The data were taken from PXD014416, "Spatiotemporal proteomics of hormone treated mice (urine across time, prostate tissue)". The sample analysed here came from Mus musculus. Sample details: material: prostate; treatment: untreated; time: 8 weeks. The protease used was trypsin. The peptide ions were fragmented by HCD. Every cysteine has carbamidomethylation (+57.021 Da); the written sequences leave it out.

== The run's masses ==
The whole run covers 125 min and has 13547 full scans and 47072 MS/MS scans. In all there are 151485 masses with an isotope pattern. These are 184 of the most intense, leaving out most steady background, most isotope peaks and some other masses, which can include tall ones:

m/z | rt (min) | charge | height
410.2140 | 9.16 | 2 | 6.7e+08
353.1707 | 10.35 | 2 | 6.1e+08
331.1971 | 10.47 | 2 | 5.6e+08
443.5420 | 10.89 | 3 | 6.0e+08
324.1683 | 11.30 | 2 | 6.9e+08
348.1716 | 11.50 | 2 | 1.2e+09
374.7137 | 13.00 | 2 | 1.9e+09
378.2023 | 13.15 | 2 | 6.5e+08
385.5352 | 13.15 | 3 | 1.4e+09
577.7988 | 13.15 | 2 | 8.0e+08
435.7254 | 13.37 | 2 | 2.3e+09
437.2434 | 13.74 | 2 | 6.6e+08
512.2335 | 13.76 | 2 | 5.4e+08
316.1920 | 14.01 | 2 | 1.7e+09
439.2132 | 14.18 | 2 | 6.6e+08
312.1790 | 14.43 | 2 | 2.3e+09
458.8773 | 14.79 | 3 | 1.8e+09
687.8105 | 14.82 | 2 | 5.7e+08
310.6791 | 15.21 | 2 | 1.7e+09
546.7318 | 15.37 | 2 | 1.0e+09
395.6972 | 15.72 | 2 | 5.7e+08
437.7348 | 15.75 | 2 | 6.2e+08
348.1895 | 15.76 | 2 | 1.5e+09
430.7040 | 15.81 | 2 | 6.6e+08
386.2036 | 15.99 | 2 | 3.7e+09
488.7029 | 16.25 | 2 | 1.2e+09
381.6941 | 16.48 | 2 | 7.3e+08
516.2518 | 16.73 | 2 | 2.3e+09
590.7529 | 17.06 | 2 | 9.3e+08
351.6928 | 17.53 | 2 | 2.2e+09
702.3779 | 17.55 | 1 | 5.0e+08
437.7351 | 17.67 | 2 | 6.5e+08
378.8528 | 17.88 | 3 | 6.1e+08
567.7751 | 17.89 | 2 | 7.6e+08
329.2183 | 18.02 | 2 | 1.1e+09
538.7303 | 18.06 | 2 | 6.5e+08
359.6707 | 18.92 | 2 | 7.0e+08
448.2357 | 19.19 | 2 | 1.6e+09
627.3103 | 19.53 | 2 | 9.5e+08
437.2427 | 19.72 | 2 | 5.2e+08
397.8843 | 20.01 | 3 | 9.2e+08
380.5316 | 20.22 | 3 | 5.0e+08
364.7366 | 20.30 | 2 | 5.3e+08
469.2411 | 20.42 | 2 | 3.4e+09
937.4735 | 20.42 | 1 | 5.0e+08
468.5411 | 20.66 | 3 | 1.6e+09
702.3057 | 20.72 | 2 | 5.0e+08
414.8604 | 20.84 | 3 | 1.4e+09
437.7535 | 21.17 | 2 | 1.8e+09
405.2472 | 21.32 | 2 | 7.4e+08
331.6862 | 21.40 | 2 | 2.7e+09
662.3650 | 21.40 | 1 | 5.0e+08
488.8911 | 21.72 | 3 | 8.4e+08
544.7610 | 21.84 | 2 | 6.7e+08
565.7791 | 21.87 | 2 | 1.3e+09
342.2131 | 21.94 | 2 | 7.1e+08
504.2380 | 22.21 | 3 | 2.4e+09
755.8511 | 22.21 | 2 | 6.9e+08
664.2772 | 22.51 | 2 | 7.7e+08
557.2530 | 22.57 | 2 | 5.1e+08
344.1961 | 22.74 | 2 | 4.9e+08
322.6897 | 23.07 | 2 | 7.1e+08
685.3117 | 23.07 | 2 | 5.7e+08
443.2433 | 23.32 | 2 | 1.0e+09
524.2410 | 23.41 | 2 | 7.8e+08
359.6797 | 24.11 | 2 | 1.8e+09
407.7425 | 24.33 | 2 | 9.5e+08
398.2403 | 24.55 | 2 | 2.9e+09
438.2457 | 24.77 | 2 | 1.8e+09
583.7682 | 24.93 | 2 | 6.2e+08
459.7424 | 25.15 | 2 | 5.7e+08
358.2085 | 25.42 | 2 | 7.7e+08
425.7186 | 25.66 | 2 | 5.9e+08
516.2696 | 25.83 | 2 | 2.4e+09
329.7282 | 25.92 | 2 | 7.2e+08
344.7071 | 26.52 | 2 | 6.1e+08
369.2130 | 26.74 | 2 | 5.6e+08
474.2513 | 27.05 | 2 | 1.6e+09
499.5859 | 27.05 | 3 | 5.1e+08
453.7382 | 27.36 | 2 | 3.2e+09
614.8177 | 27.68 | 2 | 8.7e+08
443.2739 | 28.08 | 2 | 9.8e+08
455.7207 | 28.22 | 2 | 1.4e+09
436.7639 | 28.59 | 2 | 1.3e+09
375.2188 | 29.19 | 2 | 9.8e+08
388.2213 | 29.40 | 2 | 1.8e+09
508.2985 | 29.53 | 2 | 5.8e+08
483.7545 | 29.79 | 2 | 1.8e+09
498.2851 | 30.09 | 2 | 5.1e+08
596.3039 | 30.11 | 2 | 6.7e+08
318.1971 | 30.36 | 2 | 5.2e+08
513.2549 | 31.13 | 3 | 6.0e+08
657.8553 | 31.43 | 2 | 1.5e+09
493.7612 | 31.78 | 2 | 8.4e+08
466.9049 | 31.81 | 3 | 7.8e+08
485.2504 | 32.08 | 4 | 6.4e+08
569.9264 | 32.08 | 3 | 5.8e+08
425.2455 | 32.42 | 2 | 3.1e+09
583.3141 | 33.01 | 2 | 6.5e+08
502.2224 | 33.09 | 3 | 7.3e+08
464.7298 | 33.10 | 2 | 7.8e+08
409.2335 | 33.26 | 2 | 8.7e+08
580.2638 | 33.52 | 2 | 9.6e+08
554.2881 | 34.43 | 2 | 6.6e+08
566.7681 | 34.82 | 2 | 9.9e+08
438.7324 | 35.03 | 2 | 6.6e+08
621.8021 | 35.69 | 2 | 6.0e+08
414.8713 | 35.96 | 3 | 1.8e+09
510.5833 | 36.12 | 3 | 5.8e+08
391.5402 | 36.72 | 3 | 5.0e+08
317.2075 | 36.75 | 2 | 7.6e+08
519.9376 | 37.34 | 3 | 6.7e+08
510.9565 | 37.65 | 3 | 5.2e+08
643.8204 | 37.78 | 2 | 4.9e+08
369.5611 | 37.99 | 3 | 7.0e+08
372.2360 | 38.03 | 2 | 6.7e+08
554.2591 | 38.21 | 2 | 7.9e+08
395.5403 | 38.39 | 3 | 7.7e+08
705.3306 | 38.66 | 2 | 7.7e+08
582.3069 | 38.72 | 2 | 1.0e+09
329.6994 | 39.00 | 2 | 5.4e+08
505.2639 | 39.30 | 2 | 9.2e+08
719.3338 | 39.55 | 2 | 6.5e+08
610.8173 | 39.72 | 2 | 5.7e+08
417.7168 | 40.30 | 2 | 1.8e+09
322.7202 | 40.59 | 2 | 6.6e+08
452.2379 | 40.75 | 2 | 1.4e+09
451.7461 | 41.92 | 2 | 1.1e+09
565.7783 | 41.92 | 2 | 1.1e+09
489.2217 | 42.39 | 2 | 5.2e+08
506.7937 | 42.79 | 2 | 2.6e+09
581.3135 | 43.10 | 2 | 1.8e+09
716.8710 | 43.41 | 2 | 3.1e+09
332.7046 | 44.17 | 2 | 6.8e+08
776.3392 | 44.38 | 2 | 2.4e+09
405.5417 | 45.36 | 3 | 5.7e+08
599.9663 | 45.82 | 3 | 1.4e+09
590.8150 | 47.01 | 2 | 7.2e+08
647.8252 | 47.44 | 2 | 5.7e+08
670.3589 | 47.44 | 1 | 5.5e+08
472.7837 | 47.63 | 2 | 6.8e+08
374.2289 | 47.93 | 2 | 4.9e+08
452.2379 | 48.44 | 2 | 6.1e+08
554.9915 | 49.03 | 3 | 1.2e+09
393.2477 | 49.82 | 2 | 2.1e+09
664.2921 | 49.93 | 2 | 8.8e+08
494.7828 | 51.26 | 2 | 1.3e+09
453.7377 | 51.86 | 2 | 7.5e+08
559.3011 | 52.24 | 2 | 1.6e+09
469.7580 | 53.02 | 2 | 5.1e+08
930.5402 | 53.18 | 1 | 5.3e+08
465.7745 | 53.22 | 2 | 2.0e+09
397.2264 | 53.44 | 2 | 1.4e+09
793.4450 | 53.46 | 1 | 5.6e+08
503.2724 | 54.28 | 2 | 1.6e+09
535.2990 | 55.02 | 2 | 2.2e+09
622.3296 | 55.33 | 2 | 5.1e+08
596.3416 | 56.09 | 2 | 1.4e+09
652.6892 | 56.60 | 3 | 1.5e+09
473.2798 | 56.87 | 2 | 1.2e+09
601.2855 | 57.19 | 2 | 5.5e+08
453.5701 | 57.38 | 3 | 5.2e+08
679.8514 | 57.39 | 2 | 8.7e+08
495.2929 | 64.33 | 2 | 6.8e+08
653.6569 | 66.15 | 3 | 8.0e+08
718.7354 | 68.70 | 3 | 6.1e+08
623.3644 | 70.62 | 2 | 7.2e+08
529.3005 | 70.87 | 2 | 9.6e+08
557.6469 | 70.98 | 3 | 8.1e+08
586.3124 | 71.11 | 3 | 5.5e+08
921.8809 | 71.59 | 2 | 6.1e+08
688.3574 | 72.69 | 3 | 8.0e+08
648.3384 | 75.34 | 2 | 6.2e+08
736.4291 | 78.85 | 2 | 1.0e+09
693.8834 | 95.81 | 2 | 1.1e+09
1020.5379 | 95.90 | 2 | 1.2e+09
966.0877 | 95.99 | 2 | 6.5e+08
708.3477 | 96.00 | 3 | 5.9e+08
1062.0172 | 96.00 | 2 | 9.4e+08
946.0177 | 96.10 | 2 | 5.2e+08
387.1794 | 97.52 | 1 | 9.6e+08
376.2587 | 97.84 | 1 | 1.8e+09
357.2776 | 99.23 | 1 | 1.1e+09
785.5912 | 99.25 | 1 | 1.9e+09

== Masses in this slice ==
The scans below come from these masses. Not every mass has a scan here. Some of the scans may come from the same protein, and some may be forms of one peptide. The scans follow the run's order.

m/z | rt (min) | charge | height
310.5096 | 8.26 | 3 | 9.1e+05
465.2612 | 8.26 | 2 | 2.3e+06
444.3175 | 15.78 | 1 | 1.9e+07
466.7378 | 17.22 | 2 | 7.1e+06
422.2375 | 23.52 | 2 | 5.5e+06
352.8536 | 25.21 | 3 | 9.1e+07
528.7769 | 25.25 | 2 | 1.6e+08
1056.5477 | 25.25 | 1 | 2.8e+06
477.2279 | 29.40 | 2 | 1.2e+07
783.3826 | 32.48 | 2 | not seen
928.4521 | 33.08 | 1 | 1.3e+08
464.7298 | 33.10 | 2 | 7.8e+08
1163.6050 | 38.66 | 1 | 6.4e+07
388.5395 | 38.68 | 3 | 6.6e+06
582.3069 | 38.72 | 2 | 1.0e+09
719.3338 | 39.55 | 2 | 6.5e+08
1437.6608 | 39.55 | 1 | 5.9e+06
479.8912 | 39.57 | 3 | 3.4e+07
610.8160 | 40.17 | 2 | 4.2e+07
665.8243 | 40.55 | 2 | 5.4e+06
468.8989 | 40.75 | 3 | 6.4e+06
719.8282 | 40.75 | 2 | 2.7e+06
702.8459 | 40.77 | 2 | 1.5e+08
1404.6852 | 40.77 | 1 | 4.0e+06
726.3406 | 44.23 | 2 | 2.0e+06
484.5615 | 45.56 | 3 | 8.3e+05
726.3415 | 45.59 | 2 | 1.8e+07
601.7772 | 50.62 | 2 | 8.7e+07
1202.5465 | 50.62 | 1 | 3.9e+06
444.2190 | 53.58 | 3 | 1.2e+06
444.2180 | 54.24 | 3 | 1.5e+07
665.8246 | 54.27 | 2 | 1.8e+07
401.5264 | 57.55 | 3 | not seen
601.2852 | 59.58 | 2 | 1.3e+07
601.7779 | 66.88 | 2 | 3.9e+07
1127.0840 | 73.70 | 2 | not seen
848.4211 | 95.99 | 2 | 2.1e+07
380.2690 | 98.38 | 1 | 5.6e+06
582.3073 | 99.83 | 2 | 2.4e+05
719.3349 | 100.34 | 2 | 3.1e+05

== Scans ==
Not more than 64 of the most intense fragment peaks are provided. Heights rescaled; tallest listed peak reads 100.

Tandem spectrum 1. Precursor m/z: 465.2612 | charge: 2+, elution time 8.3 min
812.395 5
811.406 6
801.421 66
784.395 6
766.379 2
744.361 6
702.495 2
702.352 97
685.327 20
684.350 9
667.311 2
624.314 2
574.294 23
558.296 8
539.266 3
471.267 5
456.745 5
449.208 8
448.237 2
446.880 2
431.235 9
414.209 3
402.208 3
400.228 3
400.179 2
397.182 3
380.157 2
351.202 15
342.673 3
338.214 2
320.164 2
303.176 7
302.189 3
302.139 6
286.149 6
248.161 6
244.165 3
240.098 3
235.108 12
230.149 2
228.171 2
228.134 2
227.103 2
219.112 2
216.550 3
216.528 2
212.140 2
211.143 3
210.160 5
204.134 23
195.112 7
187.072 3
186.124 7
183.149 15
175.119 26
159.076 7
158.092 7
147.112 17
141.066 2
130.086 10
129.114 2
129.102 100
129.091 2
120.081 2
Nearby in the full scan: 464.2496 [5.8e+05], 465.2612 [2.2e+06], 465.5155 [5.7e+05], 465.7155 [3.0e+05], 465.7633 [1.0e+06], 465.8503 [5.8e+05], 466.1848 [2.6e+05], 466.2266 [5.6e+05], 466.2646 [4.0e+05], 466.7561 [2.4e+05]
Proposed sequence: KVQE(me)QQR
Probability correct: 90%
Ion assignments:
129.114	immonium R
158.092	y1-NH3
175.119	y1
210.160	b2-H2O
211.143	b2-NH3
228.134	VQ internal
228.171	b2
286.149	y2-NH3
303.176	y2
338.214	b3-H2O
342.673	y5-H2O^2+
414.209	y3-NH3
431.235	y3
456.745	precursor-NH3^2+
574.294	y4
685.327	y5-NH3
702.352	y5
784.395	y6-NH3
801.421	y6

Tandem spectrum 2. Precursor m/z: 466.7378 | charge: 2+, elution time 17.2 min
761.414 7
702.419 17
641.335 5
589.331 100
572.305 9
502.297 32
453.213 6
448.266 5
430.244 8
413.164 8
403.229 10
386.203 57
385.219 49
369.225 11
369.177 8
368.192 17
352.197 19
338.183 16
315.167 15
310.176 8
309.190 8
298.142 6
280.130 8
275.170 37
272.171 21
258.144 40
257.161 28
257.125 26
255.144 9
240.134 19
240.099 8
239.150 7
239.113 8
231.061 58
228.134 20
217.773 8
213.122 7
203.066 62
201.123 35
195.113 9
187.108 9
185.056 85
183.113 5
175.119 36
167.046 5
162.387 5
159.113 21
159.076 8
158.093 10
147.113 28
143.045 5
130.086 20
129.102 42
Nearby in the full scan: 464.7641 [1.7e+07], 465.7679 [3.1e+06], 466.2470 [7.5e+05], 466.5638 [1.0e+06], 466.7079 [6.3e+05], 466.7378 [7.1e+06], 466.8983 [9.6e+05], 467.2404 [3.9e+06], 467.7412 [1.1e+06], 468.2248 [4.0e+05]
Proposed sequence: DDLSVQQK
Probability correct: 99%
Ion assignments:
129.102	y1-H2O
130.086	y1-NH3
147.113	y1
159.113	SV-CO internal
183.113	LS-H2O internal
187.108	SV internal
201.123	LS internal
203.066	a2
228.134	VQ internal
231.061	b2
257.125	QQ internal
257.161	y2-H2O
258.144	y2-NH3
275.170	y2
315.167	SVQ internal
385.219	y3-H2O
386.203	y3-NH3
403.229	y3
413.164	b4-H2O
502.297	y4
572.305	y5-NH3
589.331	y5
702.419	y6

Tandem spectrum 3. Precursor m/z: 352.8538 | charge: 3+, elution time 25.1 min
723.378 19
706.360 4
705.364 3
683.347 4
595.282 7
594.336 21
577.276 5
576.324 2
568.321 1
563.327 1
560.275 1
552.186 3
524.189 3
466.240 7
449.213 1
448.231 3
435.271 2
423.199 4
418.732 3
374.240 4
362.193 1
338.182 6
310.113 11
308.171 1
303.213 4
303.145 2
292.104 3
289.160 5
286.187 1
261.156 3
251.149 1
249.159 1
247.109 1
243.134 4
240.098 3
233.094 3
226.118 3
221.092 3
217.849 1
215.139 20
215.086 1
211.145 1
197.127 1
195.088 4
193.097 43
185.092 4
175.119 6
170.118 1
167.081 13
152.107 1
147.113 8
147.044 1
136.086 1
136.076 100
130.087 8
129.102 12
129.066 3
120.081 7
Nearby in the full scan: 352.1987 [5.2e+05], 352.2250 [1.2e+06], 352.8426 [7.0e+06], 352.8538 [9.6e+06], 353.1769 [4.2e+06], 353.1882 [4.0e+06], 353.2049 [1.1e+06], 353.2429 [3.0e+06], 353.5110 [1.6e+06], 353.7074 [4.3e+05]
Proposed sequence: GYLEQYRK
Probability correct: 99%
Ion assignments:
129.102	y1-H2O
130.087	y1-NH3
136.076	immonium Y
147.113	y1
193.097	a2
215.139	LE-CO internal
221.092	b2
243.134	LE internal
286.187	y2-NH3
289.160	y4-NH3^2+
303.213	y2
362.193	y5^2+
418.732	y6^2+
448.231	QYR internal
576.324	y4-H2O
577.276	EQYR internal
594.336	y4
705.364	y5-H2O
723.378	y5

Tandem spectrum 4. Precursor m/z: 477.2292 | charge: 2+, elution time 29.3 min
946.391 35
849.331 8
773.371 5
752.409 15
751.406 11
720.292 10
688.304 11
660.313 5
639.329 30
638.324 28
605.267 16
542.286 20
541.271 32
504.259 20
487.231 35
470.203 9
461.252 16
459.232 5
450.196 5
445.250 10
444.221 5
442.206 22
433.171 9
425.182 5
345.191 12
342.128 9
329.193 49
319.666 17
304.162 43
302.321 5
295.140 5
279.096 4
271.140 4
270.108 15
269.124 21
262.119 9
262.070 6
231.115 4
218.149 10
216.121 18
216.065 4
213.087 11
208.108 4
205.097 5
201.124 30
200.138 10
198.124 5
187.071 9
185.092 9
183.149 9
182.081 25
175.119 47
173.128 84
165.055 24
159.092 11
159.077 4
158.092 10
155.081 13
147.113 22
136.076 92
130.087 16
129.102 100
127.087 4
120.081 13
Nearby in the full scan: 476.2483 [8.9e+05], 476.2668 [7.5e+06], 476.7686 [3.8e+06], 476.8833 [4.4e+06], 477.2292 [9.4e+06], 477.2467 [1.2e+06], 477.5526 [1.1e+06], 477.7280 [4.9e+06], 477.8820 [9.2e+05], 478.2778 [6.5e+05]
Proposed sequence: KNFNPGNY
Probability correct: 50%
Ion assignments:
120.081	immonium F
136.076	immonium Y
182.081	y1
279.096	y2-NH3
433.171	y4-NH3
450.196	y4
487.231	b4-NH3
504.259	b4

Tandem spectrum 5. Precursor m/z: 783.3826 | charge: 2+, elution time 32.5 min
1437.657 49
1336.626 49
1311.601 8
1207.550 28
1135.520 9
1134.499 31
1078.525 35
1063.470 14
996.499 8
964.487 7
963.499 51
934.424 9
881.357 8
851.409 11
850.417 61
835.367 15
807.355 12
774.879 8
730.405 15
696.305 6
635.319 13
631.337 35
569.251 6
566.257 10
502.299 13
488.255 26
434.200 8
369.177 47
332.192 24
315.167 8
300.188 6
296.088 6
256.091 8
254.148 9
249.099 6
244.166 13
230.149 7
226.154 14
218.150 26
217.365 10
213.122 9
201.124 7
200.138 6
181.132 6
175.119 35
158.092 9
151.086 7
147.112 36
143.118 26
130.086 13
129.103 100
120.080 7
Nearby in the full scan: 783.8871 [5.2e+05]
Proposed sequence: KTEEDLSQFGQQR
Probability correct: 99%
Ion assignments:
120.080	immonium F
158.092	y1-NH3
175.119	y1
201.124	LS internal
213.122	b2-NH3
230.149	b2
488.255	y4
635.319	y5
774.879	precursor-NH3^2+
850.417	y7
963.499	y8
1135.520	b10
1207.550	y10
1336.626	y11
1437.657	y12

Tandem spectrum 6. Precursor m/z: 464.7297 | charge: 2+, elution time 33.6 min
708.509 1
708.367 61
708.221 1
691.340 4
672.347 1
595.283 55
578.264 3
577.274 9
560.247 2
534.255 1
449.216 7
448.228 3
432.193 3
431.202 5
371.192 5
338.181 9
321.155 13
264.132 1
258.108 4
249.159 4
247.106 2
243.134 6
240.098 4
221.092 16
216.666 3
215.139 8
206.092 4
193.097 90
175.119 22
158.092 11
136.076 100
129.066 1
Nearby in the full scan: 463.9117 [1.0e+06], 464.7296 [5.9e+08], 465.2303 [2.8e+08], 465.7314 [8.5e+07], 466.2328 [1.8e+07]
Compared with scan 3, the neutral mass is about 128.09 Da lighter. The peaks in common include that scan's b2. Moved by the same mass: that scan's y2 to 175.119 (y1 here), y5 to 595.283 (y4 here).
Proposed sequence: GYLEQYR
Probability correct: 90%
Ion assignments:
136.076	immonium Y
158.092	y1-NH3
175.119	y1
193.097	a2
215.139	LE-CO internal
221.092	b2
240.098	EQ-H2O internal
243.134	LE internal
258.108	EQ internal
321.155	y2-NH3
338.181	y2
371.192	LEQ internal
448.228	y3-H2O
449.216	y3-NH3
534.255	YLEQ internal
577.274	y4-H2O
595.283	y4
691.340	y5-NH3
708.367	y5

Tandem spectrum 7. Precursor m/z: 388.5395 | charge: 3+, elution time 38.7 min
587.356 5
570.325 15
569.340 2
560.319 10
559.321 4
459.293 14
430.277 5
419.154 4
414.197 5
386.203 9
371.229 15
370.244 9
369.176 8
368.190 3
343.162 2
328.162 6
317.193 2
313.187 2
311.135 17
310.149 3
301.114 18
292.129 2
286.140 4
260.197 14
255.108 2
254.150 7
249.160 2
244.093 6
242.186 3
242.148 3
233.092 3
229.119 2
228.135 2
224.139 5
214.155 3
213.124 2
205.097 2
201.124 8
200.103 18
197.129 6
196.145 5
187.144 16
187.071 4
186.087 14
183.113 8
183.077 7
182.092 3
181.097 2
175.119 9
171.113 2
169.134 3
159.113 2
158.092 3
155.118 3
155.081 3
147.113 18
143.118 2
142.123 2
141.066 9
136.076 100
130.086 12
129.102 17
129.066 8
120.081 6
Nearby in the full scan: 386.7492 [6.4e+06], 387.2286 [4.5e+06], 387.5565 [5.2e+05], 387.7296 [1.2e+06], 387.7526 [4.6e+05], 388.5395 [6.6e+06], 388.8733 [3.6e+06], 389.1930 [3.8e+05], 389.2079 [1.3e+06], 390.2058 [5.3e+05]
Proposed sequence: GGADLYQAQLK
Probability correct: 99%
Ion assignments:
129.066	GA internal
129.102	y1-H2O
130.086	y1-NH3
136.076	immonium Y
147.113	y1
158.092	a3
186.087	b3
187.071	AD internal
200.103	QA internal
201.124	DL-CO internal
214.155	QL-CO internal
229.119	DL internal
242.148	QL internal
242.186	y2-H2O
244.093	GAD internal
260.197	y2
292.129	YQ internal
301.114	b4
313.187	AQL internal
328.162	QAQ internal
370.244	y3-H2O
371.229	y3-NH3
386.203	a5
414.197	b5
459.293	y4
570.325	y5-NH3
587.356	y5

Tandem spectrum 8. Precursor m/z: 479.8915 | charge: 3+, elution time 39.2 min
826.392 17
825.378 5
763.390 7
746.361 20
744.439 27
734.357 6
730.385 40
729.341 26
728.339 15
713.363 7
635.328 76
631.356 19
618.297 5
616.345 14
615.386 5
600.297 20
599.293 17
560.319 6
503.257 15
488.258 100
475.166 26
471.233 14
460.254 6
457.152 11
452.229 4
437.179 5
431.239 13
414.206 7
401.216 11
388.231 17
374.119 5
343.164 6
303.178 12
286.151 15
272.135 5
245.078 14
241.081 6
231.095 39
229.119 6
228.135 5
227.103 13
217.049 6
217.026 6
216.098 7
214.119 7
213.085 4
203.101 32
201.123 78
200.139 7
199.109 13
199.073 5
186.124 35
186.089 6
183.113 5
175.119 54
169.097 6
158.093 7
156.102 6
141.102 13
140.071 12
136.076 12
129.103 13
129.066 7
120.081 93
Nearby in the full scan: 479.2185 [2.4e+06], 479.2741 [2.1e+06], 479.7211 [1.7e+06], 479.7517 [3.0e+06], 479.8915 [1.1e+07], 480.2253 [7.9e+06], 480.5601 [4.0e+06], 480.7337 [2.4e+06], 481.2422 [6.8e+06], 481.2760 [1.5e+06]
Relative to scan 5, the neutral mass is about 128.10 Da lighter. The peaks in common include that scan's y1, y4 and y5.
Proposed sequence: TEEDLSQFGQQR
Probability correct: 99%
Ion assignments:
120.081	immonium F
158.093	y1-NH3
175.119	y1
183.113	LS-H2O internal
186.089	GQ internal
201.123	LS internal
203.101	a2
213.085	b2-H2O
216.098	SQ internal
229.119	DL internal
231.095	b2
245.078	ED internal
286.151	y2-NH3
303.178	y2
374.119	EED internal
414.206	y3-NH3
431.239	y3
457.152	b4-H2O
471.233	y4-NH3
475.166	b4
488.258	y4
618.297	y5-NH3
635.328	y5
746.361	y6-NH3
763.390	y6

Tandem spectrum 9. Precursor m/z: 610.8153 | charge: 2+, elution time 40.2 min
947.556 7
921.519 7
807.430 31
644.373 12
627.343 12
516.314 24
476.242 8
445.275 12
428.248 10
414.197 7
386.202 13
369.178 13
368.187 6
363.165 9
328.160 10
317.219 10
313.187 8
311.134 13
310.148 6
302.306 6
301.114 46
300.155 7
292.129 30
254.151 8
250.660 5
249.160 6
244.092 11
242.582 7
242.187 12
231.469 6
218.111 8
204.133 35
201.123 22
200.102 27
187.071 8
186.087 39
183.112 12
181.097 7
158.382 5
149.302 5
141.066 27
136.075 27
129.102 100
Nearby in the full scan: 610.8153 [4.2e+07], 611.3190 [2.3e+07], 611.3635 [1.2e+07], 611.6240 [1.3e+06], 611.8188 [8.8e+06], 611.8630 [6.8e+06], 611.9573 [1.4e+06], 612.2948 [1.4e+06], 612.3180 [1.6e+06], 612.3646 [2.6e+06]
Relative to scan 7, the neutral mass is about 57.02 Da heavier. Shared peaks include that scan's b3, b4 and b5. Shifted by that mass: that scan's y1 to 204.133 (y2 here), y2 to 317.219 (y3 here), y4 to 516.314 (y5 here), y5 to 644.373 (y6 here).
Proposed sequence: GGADLYQAQLKG
Probability correct: 99%
Ion assignments:
136.075	immonium Y
186.087	b3
204.133	y2
244.092	GAD internal
300.155	ADL internal
301.114	b4
313.187	AQL internal
317.219	y3
328.160	QAQ internal
363.165	YQA internal
386.202	a5
414.197	b5
428.248	y4-NH3
445.275	y4
516.314	y5
627.343	y6-NH3
644.373	y6
807.430	y7

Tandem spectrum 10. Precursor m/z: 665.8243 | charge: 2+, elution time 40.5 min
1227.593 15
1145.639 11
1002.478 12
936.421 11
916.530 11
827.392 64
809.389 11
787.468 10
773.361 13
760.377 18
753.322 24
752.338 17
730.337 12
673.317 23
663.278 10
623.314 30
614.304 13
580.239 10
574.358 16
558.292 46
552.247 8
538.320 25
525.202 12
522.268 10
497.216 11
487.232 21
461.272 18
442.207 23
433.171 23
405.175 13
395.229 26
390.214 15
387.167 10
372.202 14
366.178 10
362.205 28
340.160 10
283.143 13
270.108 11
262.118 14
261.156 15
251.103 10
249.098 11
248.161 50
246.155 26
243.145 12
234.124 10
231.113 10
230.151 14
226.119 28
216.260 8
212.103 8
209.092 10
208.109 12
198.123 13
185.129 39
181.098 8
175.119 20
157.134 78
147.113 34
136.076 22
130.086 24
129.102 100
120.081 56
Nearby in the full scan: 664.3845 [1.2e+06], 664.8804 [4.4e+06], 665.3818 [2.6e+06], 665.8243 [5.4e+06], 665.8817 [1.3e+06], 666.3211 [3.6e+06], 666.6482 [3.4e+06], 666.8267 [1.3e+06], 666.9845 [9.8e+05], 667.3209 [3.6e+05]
Proposed sequence: KNFNPGN(deam)YFTK
Probability correct: 99%
Ion assignments:
120.081	immonium F
129.102	y1-H2O
130.086	y1-NH3
136.076	immonium Y
147.113	y1
226.119	b2-NH3
230.151	y2-H2O
243.145	b2
248.161	y2
270.108	PGN(deam) internal
372.202	b3-H2O
390.214	b3
395.229	y3
433.171	PGN(deam)Y internal
487.232	b4-NH3
558.292	y4
580.239	PGN(deam)YF internal
673.317	y5
730.337	y6
773.361	b7
809.389	y7-H2O
827.392	y7
936.421	b8

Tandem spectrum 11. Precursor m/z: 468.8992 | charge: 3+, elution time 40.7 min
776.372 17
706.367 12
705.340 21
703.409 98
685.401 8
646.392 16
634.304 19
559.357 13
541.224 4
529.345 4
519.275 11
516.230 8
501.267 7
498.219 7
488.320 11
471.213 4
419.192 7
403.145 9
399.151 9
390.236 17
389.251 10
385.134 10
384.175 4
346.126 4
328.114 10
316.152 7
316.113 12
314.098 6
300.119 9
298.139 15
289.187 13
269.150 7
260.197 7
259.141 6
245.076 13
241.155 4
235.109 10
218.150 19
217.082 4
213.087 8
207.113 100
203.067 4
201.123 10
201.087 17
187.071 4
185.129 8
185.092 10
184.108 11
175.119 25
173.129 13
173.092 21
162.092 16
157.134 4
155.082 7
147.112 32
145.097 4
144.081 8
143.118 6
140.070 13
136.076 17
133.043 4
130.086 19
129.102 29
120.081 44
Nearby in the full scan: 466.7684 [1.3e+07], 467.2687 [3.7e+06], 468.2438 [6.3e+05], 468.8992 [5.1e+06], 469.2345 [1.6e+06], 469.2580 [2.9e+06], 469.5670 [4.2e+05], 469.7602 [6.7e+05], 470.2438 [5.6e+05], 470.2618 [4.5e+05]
Proposed sequence: AEDSLLAADETAAK
Probability correct: 99%
Ion assignments:
129.102	y1-H2O
130.086	y1-NH3
145.097	y3^2+
147.112	y1
173.092	a2
201.087	b2
201.123	y2-NH3
218.150	y2
289.187	y3
298.139	DSL-H2O internal
316.113	b3
316.152	DSL internal
328.114	DET-H2O internal
346.126	DET internal
385.134	b4-H2O
390.236	y4
403.145	b4
498.219	b5-H2O
501.267	y5-H2O
516.230	b5
519.275	y5
634.304	y6
705.340	y7
776.372	y8
Probably co-isolated: SFGSAVLTR, 2+, precursor 469.26. Ions: y1 175.119, b2 235.109, y3 389.251, y4 488.320, y5 559.357, y6 646.392, y7 703.409

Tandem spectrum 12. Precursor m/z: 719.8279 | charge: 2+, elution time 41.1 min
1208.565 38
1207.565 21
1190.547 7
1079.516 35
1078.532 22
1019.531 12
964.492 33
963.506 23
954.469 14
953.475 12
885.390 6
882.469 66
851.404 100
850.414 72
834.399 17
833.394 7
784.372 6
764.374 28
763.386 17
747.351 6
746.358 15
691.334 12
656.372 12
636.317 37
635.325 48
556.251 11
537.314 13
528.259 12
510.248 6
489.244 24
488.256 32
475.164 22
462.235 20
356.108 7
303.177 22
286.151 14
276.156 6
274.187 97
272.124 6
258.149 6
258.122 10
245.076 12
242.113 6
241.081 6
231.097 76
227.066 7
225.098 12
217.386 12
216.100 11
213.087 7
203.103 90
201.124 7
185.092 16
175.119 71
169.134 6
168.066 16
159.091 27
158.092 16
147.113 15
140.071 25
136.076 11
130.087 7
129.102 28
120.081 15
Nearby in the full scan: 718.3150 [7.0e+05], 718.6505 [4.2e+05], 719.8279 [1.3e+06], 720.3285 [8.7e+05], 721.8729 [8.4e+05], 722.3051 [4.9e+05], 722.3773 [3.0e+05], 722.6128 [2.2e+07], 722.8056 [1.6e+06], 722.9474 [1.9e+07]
Proposed sequence: TEEDLSQ(deam)FGQQR
Probability correct: 40%
Not ruled out: TEEDLSQFGQ(deam)QR (25%); TEEDLSQFGQQR isolated at M+1 (20%)
Ion assignments (first sequence):
120.081	immonium F
158.092	y1-NH3
175.119	y1
201.124	LS internal
203.103	a2
213.087	b2-H2O
227.066	ED-H2O internal
231.097	b2
245.076	ED internal
286.151	y2-NH3
303.177	y2
475.164	b4
488.256	y4
635.325	y5
747.351	y6-NH3
764.374	y6
833.394	y7-H2O
851.404	y7
964.492	y8
1079.516	y9
1190.547	y10-H2O
1208.565	y10

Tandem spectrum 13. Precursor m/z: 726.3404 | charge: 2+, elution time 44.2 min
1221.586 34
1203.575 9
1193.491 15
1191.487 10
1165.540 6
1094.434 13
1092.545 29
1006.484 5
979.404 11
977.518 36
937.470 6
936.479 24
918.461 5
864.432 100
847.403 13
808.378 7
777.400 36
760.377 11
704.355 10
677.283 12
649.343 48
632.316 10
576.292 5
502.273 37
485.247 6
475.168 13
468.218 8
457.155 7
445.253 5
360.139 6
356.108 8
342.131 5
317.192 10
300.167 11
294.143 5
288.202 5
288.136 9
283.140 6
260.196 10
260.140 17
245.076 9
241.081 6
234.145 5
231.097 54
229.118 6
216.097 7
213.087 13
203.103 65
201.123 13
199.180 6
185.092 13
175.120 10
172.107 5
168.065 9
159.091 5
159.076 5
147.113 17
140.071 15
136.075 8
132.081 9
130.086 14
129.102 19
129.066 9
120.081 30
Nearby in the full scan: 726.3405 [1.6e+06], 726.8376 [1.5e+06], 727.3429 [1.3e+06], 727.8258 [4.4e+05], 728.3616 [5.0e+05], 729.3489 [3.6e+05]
Relative to scan 8, the neutral mass is about 14.01 Da heavier. The peaks in common include scan 8's b2 and b4. Moved by the same mass: scan 8's y2 to 317.192, y3 to 445.253, y4 to 502.273, y5 to 649.343, y6 to 777.400.
Proposed sequence: TEEDLSQFGQQR(me)
Probability correct: 80%
Ion assignments:
120.081	immonium F
172.107	y1-NH3
201.123	LS internal
203.103	a2
213.087	b2-H2O
216.097	SQ internal
229.118	DL internal
231.097	b2
245.076	ED internal
300.167	y2-NH3
317.192	y2
342.131	b3-H2O
360.139	b3
445.253	y3
457.155	b4-H2O
475.168	b4
485.247	y4-NH3
502.273	y4
632.316	y5-NH3
649.343	y5
760.377	y6-NH3
777.400	y6
847.403	y7-NH3
864.432	y7
977.518	y8
1092.545	y9
1203.575	y10-H2O
1221.586	y10

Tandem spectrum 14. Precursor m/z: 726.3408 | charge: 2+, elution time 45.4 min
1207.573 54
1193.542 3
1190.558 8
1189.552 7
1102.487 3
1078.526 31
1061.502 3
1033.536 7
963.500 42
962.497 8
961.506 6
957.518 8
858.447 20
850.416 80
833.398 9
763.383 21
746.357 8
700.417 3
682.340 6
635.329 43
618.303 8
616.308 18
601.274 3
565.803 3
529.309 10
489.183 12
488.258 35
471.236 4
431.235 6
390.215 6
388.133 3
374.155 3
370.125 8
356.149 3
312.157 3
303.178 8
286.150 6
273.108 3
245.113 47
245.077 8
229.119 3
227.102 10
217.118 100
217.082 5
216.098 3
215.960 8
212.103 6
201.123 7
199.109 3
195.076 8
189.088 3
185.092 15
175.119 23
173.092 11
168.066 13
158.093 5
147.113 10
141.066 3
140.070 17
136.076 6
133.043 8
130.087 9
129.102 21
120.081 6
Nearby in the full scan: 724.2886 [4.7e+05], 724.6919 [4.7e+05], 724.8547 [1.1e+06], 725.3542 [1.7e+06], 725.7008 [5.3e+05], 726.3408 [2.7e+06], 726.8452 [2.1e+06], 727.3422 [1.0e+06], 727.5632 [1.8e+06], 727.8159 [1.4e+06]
Relative to scan 8, this peptide measures about 14.01 Da heavier. Recurring here: that scan's y1, y2, y3, y4, y5 and y6. Shifted by that mass: that scan's b2 to 245.113, b4 to 489.183.
Proposed sequence: TE(me)EDLSQFGQQR
Probability correct: 90%
Ion assignments:
120.081	immonium F
158.093	y1-NH3
175.119	y1
201.123	LS internal
216.098	SQ internal
217.082	ED-CO internal
217.118	a2
227.102	b2-H2O
229.119	DL internal
245.077	ED internal
245.113	b2
273.108	E(me)E internal
286.150	y2-NH3
303.178	y2
356.149	b3-H2O
370.125	E(me)ED-H2O internal
374.155	b3
388.133	E(me)ED internal
431.235	y3
471.236	y4-NH3
488.258	y4
489.183	b4
618.303	y5-NH3
635.329	y5
746.357	y6-NH3
763.383	y6
833.398	y7-NH3
850.416	y7
963.500	y8
1061.502	y9-NH3
1078.526	y9
1189.552	y10-H2O
1190.558	y10-H2O M+1
1207.573	y10

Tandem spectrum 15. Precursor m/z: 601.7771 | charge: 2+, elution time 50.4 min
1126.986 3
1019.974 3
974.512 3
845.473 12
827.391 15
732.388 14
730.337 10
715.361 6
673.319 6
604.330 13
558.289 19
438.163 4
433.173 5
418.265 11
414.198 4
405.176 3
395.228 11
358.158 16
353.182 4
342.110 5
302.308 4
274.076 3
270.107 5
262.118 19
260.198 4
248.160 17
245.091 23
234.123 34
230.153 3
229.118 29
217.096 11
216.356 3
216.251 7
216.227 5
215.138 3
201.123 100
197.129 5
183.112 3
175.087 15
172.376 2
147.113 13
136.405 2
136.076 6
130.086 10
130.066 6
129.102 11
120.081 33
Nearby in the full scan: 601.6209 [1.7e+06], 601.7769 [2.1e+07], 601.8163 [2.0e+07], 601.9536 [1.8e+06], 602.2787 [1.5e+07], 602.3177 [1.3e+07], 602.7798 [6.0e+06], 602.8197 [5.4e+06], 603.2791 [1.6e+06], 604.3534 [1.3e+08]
Relative to scan 10, the neutral mass is about 128.09 Da lighter. Recurring here: scan 10's y1, y2, y3, y4, y5, y6 and y7. Shifted by that mass: that scan's b3 to 262.118 (b2 here).
Proposed sequence: NFNPGN(deam)YFTK
Probability correct: 99%
Ion assignments:
120.081	immonium F
129.102	y1-H2O
130.086	y1-NH3
136.076	immonium Y
147.113	y1
230.153	y2-H2O
234.123	a2
245.091	b2-NH3
248.160	y2
262.118	b2
270.107	PGN(deam) internal
395.228	y3
414.198	y7^2+
433.173	PGN(deam)Y internal
558.289	y4
673.319	y5
730.337	y6
827.391	y7

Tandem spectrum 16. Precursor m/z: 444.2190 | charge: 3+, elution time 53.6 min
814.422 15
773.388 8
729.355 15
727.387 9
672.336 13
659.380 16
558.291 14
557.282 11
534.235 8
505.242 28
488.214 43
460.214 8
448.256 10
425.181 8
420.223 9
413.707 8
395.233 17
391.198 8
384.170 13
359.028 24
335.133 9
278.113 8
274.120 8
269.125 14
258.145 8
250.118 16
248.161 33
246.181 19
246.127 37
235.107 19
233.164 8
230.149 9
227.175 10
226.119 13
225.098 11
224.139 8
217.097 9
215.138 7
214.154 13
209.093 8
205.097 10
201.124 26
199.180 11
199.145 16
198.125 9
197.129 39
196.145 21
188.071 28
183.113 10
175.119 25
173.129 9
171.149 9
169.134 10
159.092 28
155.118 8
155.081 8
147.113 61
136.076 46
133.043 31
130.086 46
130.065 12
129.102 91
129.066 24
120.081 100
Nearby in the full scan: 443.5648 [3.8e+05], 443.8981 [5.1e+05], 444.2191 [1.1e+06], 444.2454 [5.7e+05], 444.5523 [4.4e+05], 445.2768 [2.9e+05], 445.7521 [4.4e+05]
The same neutral mass as scan 10, at another charge, but 13 min later. A modification may sit on another residue here, which would move the fragments between the two sites. Shared peaks include scan 10's y1, y2, y3 and y4.
Proposed sequence: KN(deam)FNPGNYFTK
Probability correct: 80%
Not ruled out: KNFN(deam)PGNYFTK (10%)
The peaks do not settle the modification site.
Ion assignments (first sequence):
120.081	immonium F
129.102	y1-H2O
130.086	y1-NH3
136.076	immonium Y
147.113	y1
226.119	b2-H2O
230.149	y2-H2O
248.161	y2
269.125	NPG internal
335.133	GNY internal
391.198	b3
395.233	y3
413.707	y7^2+
425.181	NYF internal
488.214	b4-NH3
505.242	b4
558.291	y4
672.336	y5
729.355	y6

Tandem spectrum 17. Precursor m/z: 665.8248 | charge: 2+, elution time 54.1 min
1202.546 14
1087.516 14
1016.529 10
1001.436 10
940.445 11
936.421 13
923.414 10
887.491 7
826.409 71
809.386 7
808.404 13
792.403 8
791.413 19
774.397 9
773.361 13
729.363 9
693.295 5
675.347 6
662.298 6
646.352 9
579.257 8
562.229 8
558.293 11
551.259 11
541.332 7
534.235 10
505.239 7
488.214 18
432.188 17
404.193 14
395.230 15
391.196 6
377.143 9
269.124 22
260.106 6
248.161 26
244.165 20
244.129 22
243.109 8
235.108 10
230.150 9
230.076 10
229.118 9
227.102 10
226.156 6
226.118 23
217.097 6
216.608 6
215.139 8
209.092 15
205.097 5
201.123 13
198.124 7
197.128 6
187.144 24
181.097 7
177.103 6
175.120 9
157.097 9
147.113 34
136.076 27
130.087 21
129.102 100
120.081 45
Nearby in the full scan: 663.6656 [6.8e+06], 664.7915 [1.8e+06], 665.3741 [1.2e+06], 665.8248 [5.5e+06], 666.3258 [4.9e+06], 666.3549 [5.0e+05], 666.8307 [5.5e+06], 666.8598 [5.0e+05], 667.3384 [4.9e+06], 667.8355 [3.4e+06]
Same precursor as scan 10, but 14 min later. A modification may sit on another residue here, which would move the fragments between the two sites. Recurring here: scan 10's b7, b8, y1, y2, y3 and y4.
Proposed sequence: KN(deam)FNPGNYFTK
Probability correct: 99%
Ion assignments:
120.081	immonium F
129.102	y1-H2O
130.087	y1-NH3
136.076	immonium Y
147.113	y1
226.118	b2-H2O
227.102	b2-NH3
230.150	y2-H2O
244.129	b2
248.161	y2
269.124	NPG internal
377.143	N(deam)FN internal
391.196	b3
395.230	y3
432.188	PGNY internal
488.214	b4-NH3
505.239	b4
558.293	y4
579.257	PGNYF internal
729.363	y6
773.361	b7
808.404	y7-H2O
809.386	y7-NH3
826.409	y7
936.421	b8
940.445	y8
1087.516	y9
1202.546	y10

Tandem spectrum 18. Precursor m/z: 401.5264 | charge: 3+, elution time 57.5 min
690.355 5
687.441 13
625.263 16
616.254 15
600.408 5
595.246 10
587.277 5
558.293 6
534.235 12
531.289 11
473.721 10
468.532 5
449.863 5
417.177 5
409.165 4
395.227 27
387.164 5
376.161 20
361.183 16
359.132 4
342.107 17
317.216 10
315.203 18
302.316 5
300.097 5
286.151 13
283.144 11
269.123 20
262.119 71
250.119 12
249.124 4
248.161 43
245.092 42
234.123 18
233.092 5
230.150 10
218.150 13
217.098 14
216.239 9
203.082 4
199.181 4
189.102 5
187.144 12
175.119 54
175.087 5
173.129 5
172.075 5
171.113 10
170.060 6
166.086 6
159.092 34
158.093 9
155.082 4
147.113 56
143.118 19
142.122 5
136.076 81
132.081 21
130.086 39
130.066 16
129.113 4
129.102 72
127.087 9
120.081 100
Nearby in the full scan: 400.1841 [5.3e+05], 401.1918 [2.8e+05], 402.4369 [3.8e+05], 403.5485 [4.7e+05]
Proposed sequence: NFNPGNYFTK isolated at M+1
Probability correct: 99%
Ion assignments:
120.081	immonium F
127.087	PG-CO internal
129.102	y1-H2O
130.086	y1-NH3
136.076	immonium Y
147.113	y1
155.082	PG internal
230.150	y2-H2O
234.123	a2
245.092	b2-NH3
248.161	y2
249.124	FT internal
262.119	b2
269.123	NPG internal
359.132	b3-NH3
376.161	b3
395.227	y3
558.293	y4

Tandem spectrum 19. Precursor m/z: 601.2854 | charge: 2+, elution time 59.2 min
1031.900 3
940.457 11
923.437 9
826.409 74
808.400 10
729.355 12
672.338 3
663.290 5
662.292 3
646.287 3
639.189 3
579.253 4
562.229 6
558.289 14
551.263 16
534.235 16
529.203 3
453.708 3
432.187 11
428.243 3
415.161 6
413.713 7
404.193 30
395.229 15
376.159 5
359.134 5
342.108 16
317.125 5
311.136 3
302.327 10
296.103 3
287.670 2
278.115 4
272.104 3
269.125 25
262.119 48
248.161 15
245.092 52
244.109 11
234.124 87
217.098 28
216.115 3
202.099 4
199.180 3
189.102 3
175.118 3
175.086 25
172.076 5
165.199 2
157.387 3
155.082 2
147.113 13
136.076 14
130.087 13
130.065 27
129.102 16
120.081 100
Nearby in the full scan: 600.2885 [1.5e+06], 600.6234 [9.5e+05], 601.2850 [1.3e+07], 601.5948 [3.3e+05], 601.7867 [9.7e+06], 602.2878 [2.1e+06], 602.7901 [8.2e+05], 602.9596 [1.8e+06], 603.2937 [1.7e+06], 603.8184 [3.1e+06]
Compared with scan 15, the neutral mass is about 0.98 Da lighter. The peaks in common include that scan's b2, y1, y2, y3 and y4. Shifted by that mass, divided by the ion's charge: that scan's y5 to 672.338, y6 to 729.355, y7 to 826.409, y7^2+ to 413.713.
Proposed sequence: NFNPGNYFTK
Probability correct: 99%
Ion assignments:
120.081	immonium F
129.102	y1-H2O
130.087	y1-NH3
136.076	immonium Y
147.113	y1
155.082	PG internal
234.124	a2
244.109	b2-H2O
245.092	b2-NH3
248.161	y2
262.119	b2
269.125	NPG internal
278.115	NY internal
359.134	b3-NH3
376.159	b3
395.229	y3
413.713	y7^2+
432.187	PGNY internal
558.289	y4
579.253	PGNYF internal
672.338	y5
729.355	y6
808.400	y7-H2O
826.409	y7
923.437	y8-NH3
940.457	y8

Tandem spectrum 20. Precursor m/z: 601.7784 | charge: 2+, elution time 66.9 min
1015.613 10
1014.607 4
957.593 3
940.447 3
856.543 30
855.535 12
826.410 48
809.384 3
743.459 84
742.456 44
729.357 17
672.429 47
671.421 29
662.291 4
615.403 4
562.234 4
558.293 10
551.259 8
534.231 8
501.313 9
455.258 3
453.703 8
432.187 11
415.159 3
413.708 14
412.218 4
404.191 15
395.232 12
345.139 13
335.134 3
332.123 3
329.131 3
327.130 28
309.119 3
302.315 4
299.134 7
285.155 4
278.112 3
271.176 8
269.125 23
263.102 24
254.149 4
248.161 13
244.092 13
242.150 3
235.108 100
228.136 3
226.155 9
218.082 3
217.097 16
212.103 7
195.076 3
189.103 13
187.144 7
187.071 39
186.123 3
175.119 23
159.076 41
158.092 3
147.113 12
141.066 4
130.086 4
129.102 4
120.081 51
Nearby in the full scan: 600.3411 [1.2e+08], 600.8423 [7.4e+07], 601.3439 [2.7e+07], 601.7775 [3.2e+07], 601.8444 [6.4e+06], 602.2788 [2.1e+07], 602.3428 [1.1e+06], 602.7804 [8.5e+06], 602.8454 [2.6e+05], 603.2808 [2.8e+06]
Same precursor as scan 15, but 16 min later. A modification may sit on another residue here, which would move the fragments between the two sites. Recurring here: scan 15's y1, y2, y3 and y4.
Proposed sequence: N(deam)FNPGNYFTK
Probability correct: 98%
Ion assignments:
120.081	immonium F
129.102	y1-H2O
130.086	y1-NH3
147.113	y1
235.108	a2
248.161	y2
263.102	b2
269.125	NPG internal
335.134	GNY internal
395.232	y3
413.708	y7^2+
432.187	PGNY internal
558.293	y4
729.357	y6
809.384	y7-NH3
826.410	y7
940.447	y8

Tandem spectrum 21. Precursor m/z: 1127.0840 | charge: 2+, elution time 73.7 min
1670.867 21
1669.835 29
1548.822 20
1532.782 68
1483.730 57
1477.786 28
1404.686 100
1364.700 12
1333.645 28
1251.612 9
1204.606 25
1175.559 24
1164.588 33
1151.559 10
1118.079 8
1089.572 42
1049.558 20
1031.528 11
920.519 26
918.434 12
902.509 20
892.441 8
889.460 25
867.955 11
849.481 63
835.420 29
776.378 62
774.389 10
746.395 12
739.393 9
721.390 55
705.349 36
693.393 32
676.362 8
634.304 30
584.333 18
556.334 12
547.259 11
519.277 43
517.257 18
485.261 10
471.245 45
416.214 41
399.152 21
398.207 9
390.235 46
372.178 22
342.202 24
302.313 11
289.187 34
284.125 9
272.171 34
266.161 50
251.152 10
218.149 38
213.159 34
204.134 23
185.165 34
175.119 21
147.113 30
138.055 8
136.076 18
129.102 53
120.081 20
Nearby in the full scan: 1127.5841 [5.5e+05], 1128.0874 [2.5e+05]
Relative to scan 11, the neutral mass is about 848.48 Da heavier. The peaks in common include scan 11's y1, y2, y3, y4, y5, y6, y7 and y8. Moved by the same mass: that scan's b2 to 1049.558 (b9 here), b3 to 1164.588 (b10 here), b4 to 1251.612 (b11 here), b5 to 1364.700 (b12 here).
Proposed sequence: VLEELHKAEDSLLAADETAAK
Probability correct: 99%
Ion assignments:
129.102	y1-H2O
147.113	y1
185.165	a2
213.159	b2
218.149	y2
251.152	LH internal
266.161	HK internal
289.187	y3
342.202	b3
372.178	LEE internal
390.235	y4
471.245	b4
485.261	LEEL internal
519.277	y5
556.334	a5
584.333	b5
634.304	y6
693.393	a6
705.349	y7
721.390	b6
739.393	b13^2+
776.378	y8
835.420	y16^2+
849.481	b7
867.955	b16^2+
889.460	y9
902.509	b8-H2O
920.519	b8
1049.558	b9
1089.572	y11
1118.079	precursor-H2O^2+
1164.588	b10
1204.606	y12
1251.612	b11
1333.645	y13
1364.700	b12
1404.686	y14
1477.786	b13
1532.782	y15
1548.822	b14
1669.835	y16

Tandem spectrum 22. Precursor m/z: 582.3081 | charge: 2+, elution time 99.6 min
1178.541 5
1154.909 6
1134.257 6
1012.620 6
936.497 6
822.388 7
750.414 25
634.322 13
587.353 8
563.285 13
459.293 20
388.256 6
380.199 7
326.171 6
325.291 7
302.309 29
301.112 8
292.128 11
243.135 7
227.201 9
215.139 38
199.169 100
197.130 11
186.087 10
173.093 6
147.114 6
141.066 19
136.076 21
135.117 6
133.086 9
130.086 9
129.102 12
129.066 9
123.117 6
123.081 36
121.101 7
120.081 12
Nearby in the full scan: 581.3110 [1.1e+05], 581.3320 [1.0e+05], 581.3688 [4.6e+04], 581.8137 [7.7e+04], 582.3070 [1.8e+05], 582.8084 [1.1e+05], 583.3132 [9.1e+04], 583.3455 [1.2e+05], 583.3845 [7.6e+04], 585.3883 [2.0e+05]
Same neutral mass as scan 7, in a different charge state, but 61 min later. Shared peaks include that scan's b3, b4, y1, y4 and y5.
Proposed sequence: GGADLYQAQLK
Probability correct: 99%
Ion assignments:
129.102	y1-H2O
130.086	y1-NH3
136.076	immonium Y
147.114	y1
186.087	b3
301.112	b4
388.256	y3
459.293	y4
587.353	y5
750.414	y6

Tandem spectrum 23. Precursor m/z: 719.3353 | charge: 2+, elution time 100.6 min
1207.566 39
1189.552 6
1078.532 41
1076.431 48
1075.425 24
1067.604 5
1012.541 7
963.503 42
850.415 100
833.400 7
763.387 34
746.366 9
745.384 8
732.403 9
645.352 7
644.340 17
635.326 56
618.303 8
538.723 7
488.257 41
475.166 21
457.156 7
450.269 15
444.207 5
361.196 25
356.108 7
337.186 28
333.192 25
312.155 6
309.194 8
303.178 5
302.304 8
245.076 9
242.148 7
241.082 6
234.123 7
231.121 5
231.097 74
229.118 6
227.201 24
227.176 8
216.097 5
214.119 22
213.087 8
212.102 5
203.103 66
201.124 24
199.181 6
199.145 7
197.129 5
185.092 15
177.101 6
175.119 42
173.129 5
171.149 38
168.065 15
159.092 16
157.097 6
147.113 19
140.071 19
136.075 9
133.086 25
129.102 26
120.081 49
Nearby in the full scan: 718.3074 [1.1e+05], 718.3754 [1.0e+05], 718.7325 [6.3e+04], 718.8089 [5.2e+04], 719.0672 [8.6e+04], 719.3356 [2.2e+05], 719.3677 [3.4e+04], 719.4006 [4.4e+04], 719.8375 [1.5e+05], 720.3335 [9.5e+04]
The same neutral mass as scan 8, in a different charge state, but 61 min later. Shared peaks include that scan's b2, b4, y1, y2, y4, y5 and y6.
Proposed sequence: TEEDLSQFGQQR
Probability correct: 99%
Ion assignments:
120.081	immonium F
173.129	LS-CO internal
175.119	y1
201.124	LS internal
203.103	a2
213.087	b2-H2O
216.097	SQ internal
229.118	DL internal
231.097	b2
245.076	ED internal
303.178	y2
444.207	DLSQ internal
457.156	b4-H2O
475.166	b4
488.257	y4
618.303	y5-NH3
635.326	y5
746.366	y6-NH3
763.387	y6
833.400	y7-NH3
850.415	y7
963.503	y8
1078.532	y9
1189.552	y10-H2O
1207.566	y10

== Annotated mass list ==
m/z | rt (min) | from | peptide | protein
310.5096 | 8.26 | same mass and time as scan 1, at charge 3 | KVQE(me)QQR | Semenoclotin (Q62216)
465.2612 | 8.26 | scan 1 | KVQE(me)QQR | Semenoclotin (Q62216)
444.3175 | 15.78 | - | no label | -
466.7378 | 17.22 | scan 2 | DDLSVQQK | Semenoclotin (Q62216)
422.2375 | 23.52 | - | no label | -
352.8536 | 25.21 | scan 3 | GYLEQYRK | Semenoclotin (Q62216)
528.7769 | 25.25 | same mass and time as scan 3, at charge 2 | GYLEQYRK | Semenoclotin (Q62216)
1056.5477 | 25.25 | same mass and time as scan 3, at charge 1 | GYLEQYRK | Semenoclotin (Q62216)
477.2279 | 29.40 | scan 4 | KNFNPGNY (only a guess) | Semenoclotin (Q62216), if the peptide is right
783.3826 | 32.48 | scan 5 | KTEEDLSQFGQQR | Semenoclotin (Q62216)
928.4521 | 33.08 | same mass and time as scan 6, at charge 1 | GYLEQYR | Semenoclotin (Q62216)
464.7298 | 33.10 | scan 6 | GYLEQYR | Semenoclotin (Q62216)
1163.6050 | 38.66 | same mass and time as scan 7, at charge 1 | GGADLYQAQLK | Semenoclotin (Q62216)
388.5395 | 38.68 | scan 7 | GGADLYQAQLK | Semenoclotin (Q62216)
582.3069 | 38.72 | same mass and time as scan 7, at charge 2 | GGADLYQAQLK | Semenoclotin (Q62216)
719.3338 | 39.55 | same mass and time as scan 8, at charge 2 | TEEDLSQFGQQR | Semenoclotin (Q62216)
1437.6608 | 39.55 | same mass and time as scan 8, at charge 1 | TEEDLSQFGQQR | Semenoclotin (Q62216)
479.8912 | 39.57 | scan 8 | TEEDLSQFGQQR | Semenoclotin (Q62216)
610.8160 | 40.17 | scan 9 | GGADLYQAQLKG | Semenoclotin (Q62216)
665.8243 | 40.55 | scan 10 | KNFNPGN(deam)YFTK | Semenoclotin (Q62216)
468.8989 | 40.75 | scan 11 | AEDSLLAADETAAK | Tpm1
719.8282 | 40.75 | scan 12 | TEEDLSQ(deam)FGQQR (modification uncertain) | Semenoclotin (Q62216)
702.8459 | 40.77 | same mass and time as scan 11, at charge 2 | AEDSLLAADETAAK | Tpm1
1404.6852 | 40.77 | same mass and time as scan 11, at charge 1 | AEDSLLAADETAAK | Tpm1
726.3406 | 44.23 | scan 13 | TEEDLSQFGQQR(me) (uncertain) | Semenoclotin (Q62216), if the peptide is right
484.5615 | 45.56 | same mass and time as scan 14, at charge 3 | TE(me)EDLSQFGQQR | Semenoclotin (Q62216)
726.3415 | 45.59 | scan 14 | TE(me)EDLSQFGQQR | Semenoclotin (Q62216)
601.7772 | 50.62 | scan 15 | NFNPGN(deam)YFTK | Semenoclotin (Q62216)
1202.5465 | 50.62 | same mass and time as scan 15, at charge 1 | NFNPGN(deam)YFTK | Semenoclotin (Q62216)
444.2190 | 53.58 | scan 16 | KN(deam)FNPGNYFTK (site uncertain) | Semenoclotin (Q62216)
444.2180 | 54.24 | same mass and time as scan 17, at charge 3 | KN(deam)FNPGNYFTK | Semenoclotin (Q62216)
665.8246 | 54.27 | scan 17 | KN(deam)FNPGNYFTK | Semenoclotin (Q62216)
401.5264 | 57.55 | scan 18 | NFNPGNYFTK isolated at M+1 | Semenoclotin (Q62216)
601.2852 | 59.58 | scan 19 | NFNPGNYFTK | Semenoclotin (Q62216)
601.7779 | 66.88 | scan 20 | N(deam)FNPGNYFTK | Semenoclotin (Q62216)
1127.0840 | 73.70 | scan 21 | VLEELHKAEDSLLAADETAAK | Tpm1
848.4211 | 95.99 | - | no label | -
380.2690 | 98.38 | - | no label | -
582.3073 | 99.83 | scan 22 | GGADLYQAQLK | Semenoclotin (Q62216)
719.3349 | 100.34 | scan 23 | TEEDLSQFGQQR | Semenoclotin (Q62216)

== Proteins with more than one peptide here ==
- Scans 1, 2, 3, 5, 6, 7, 8, 9, 10, 12, 14, 15, 16, 17, 18, 19, 20, 22 and 23: 10 peptides of Semenoclotin (Q62216). These scans cover residues 301-308, 314-326 and 338-375 of its 375 residues. Scans 4 and 13 may belong here too.
- Scans 11 and 21: 2 peptides of Tropomyosin 1, alpha (Tpm1, F8WID5). These scans cover residues 60-80 of its 326 residues.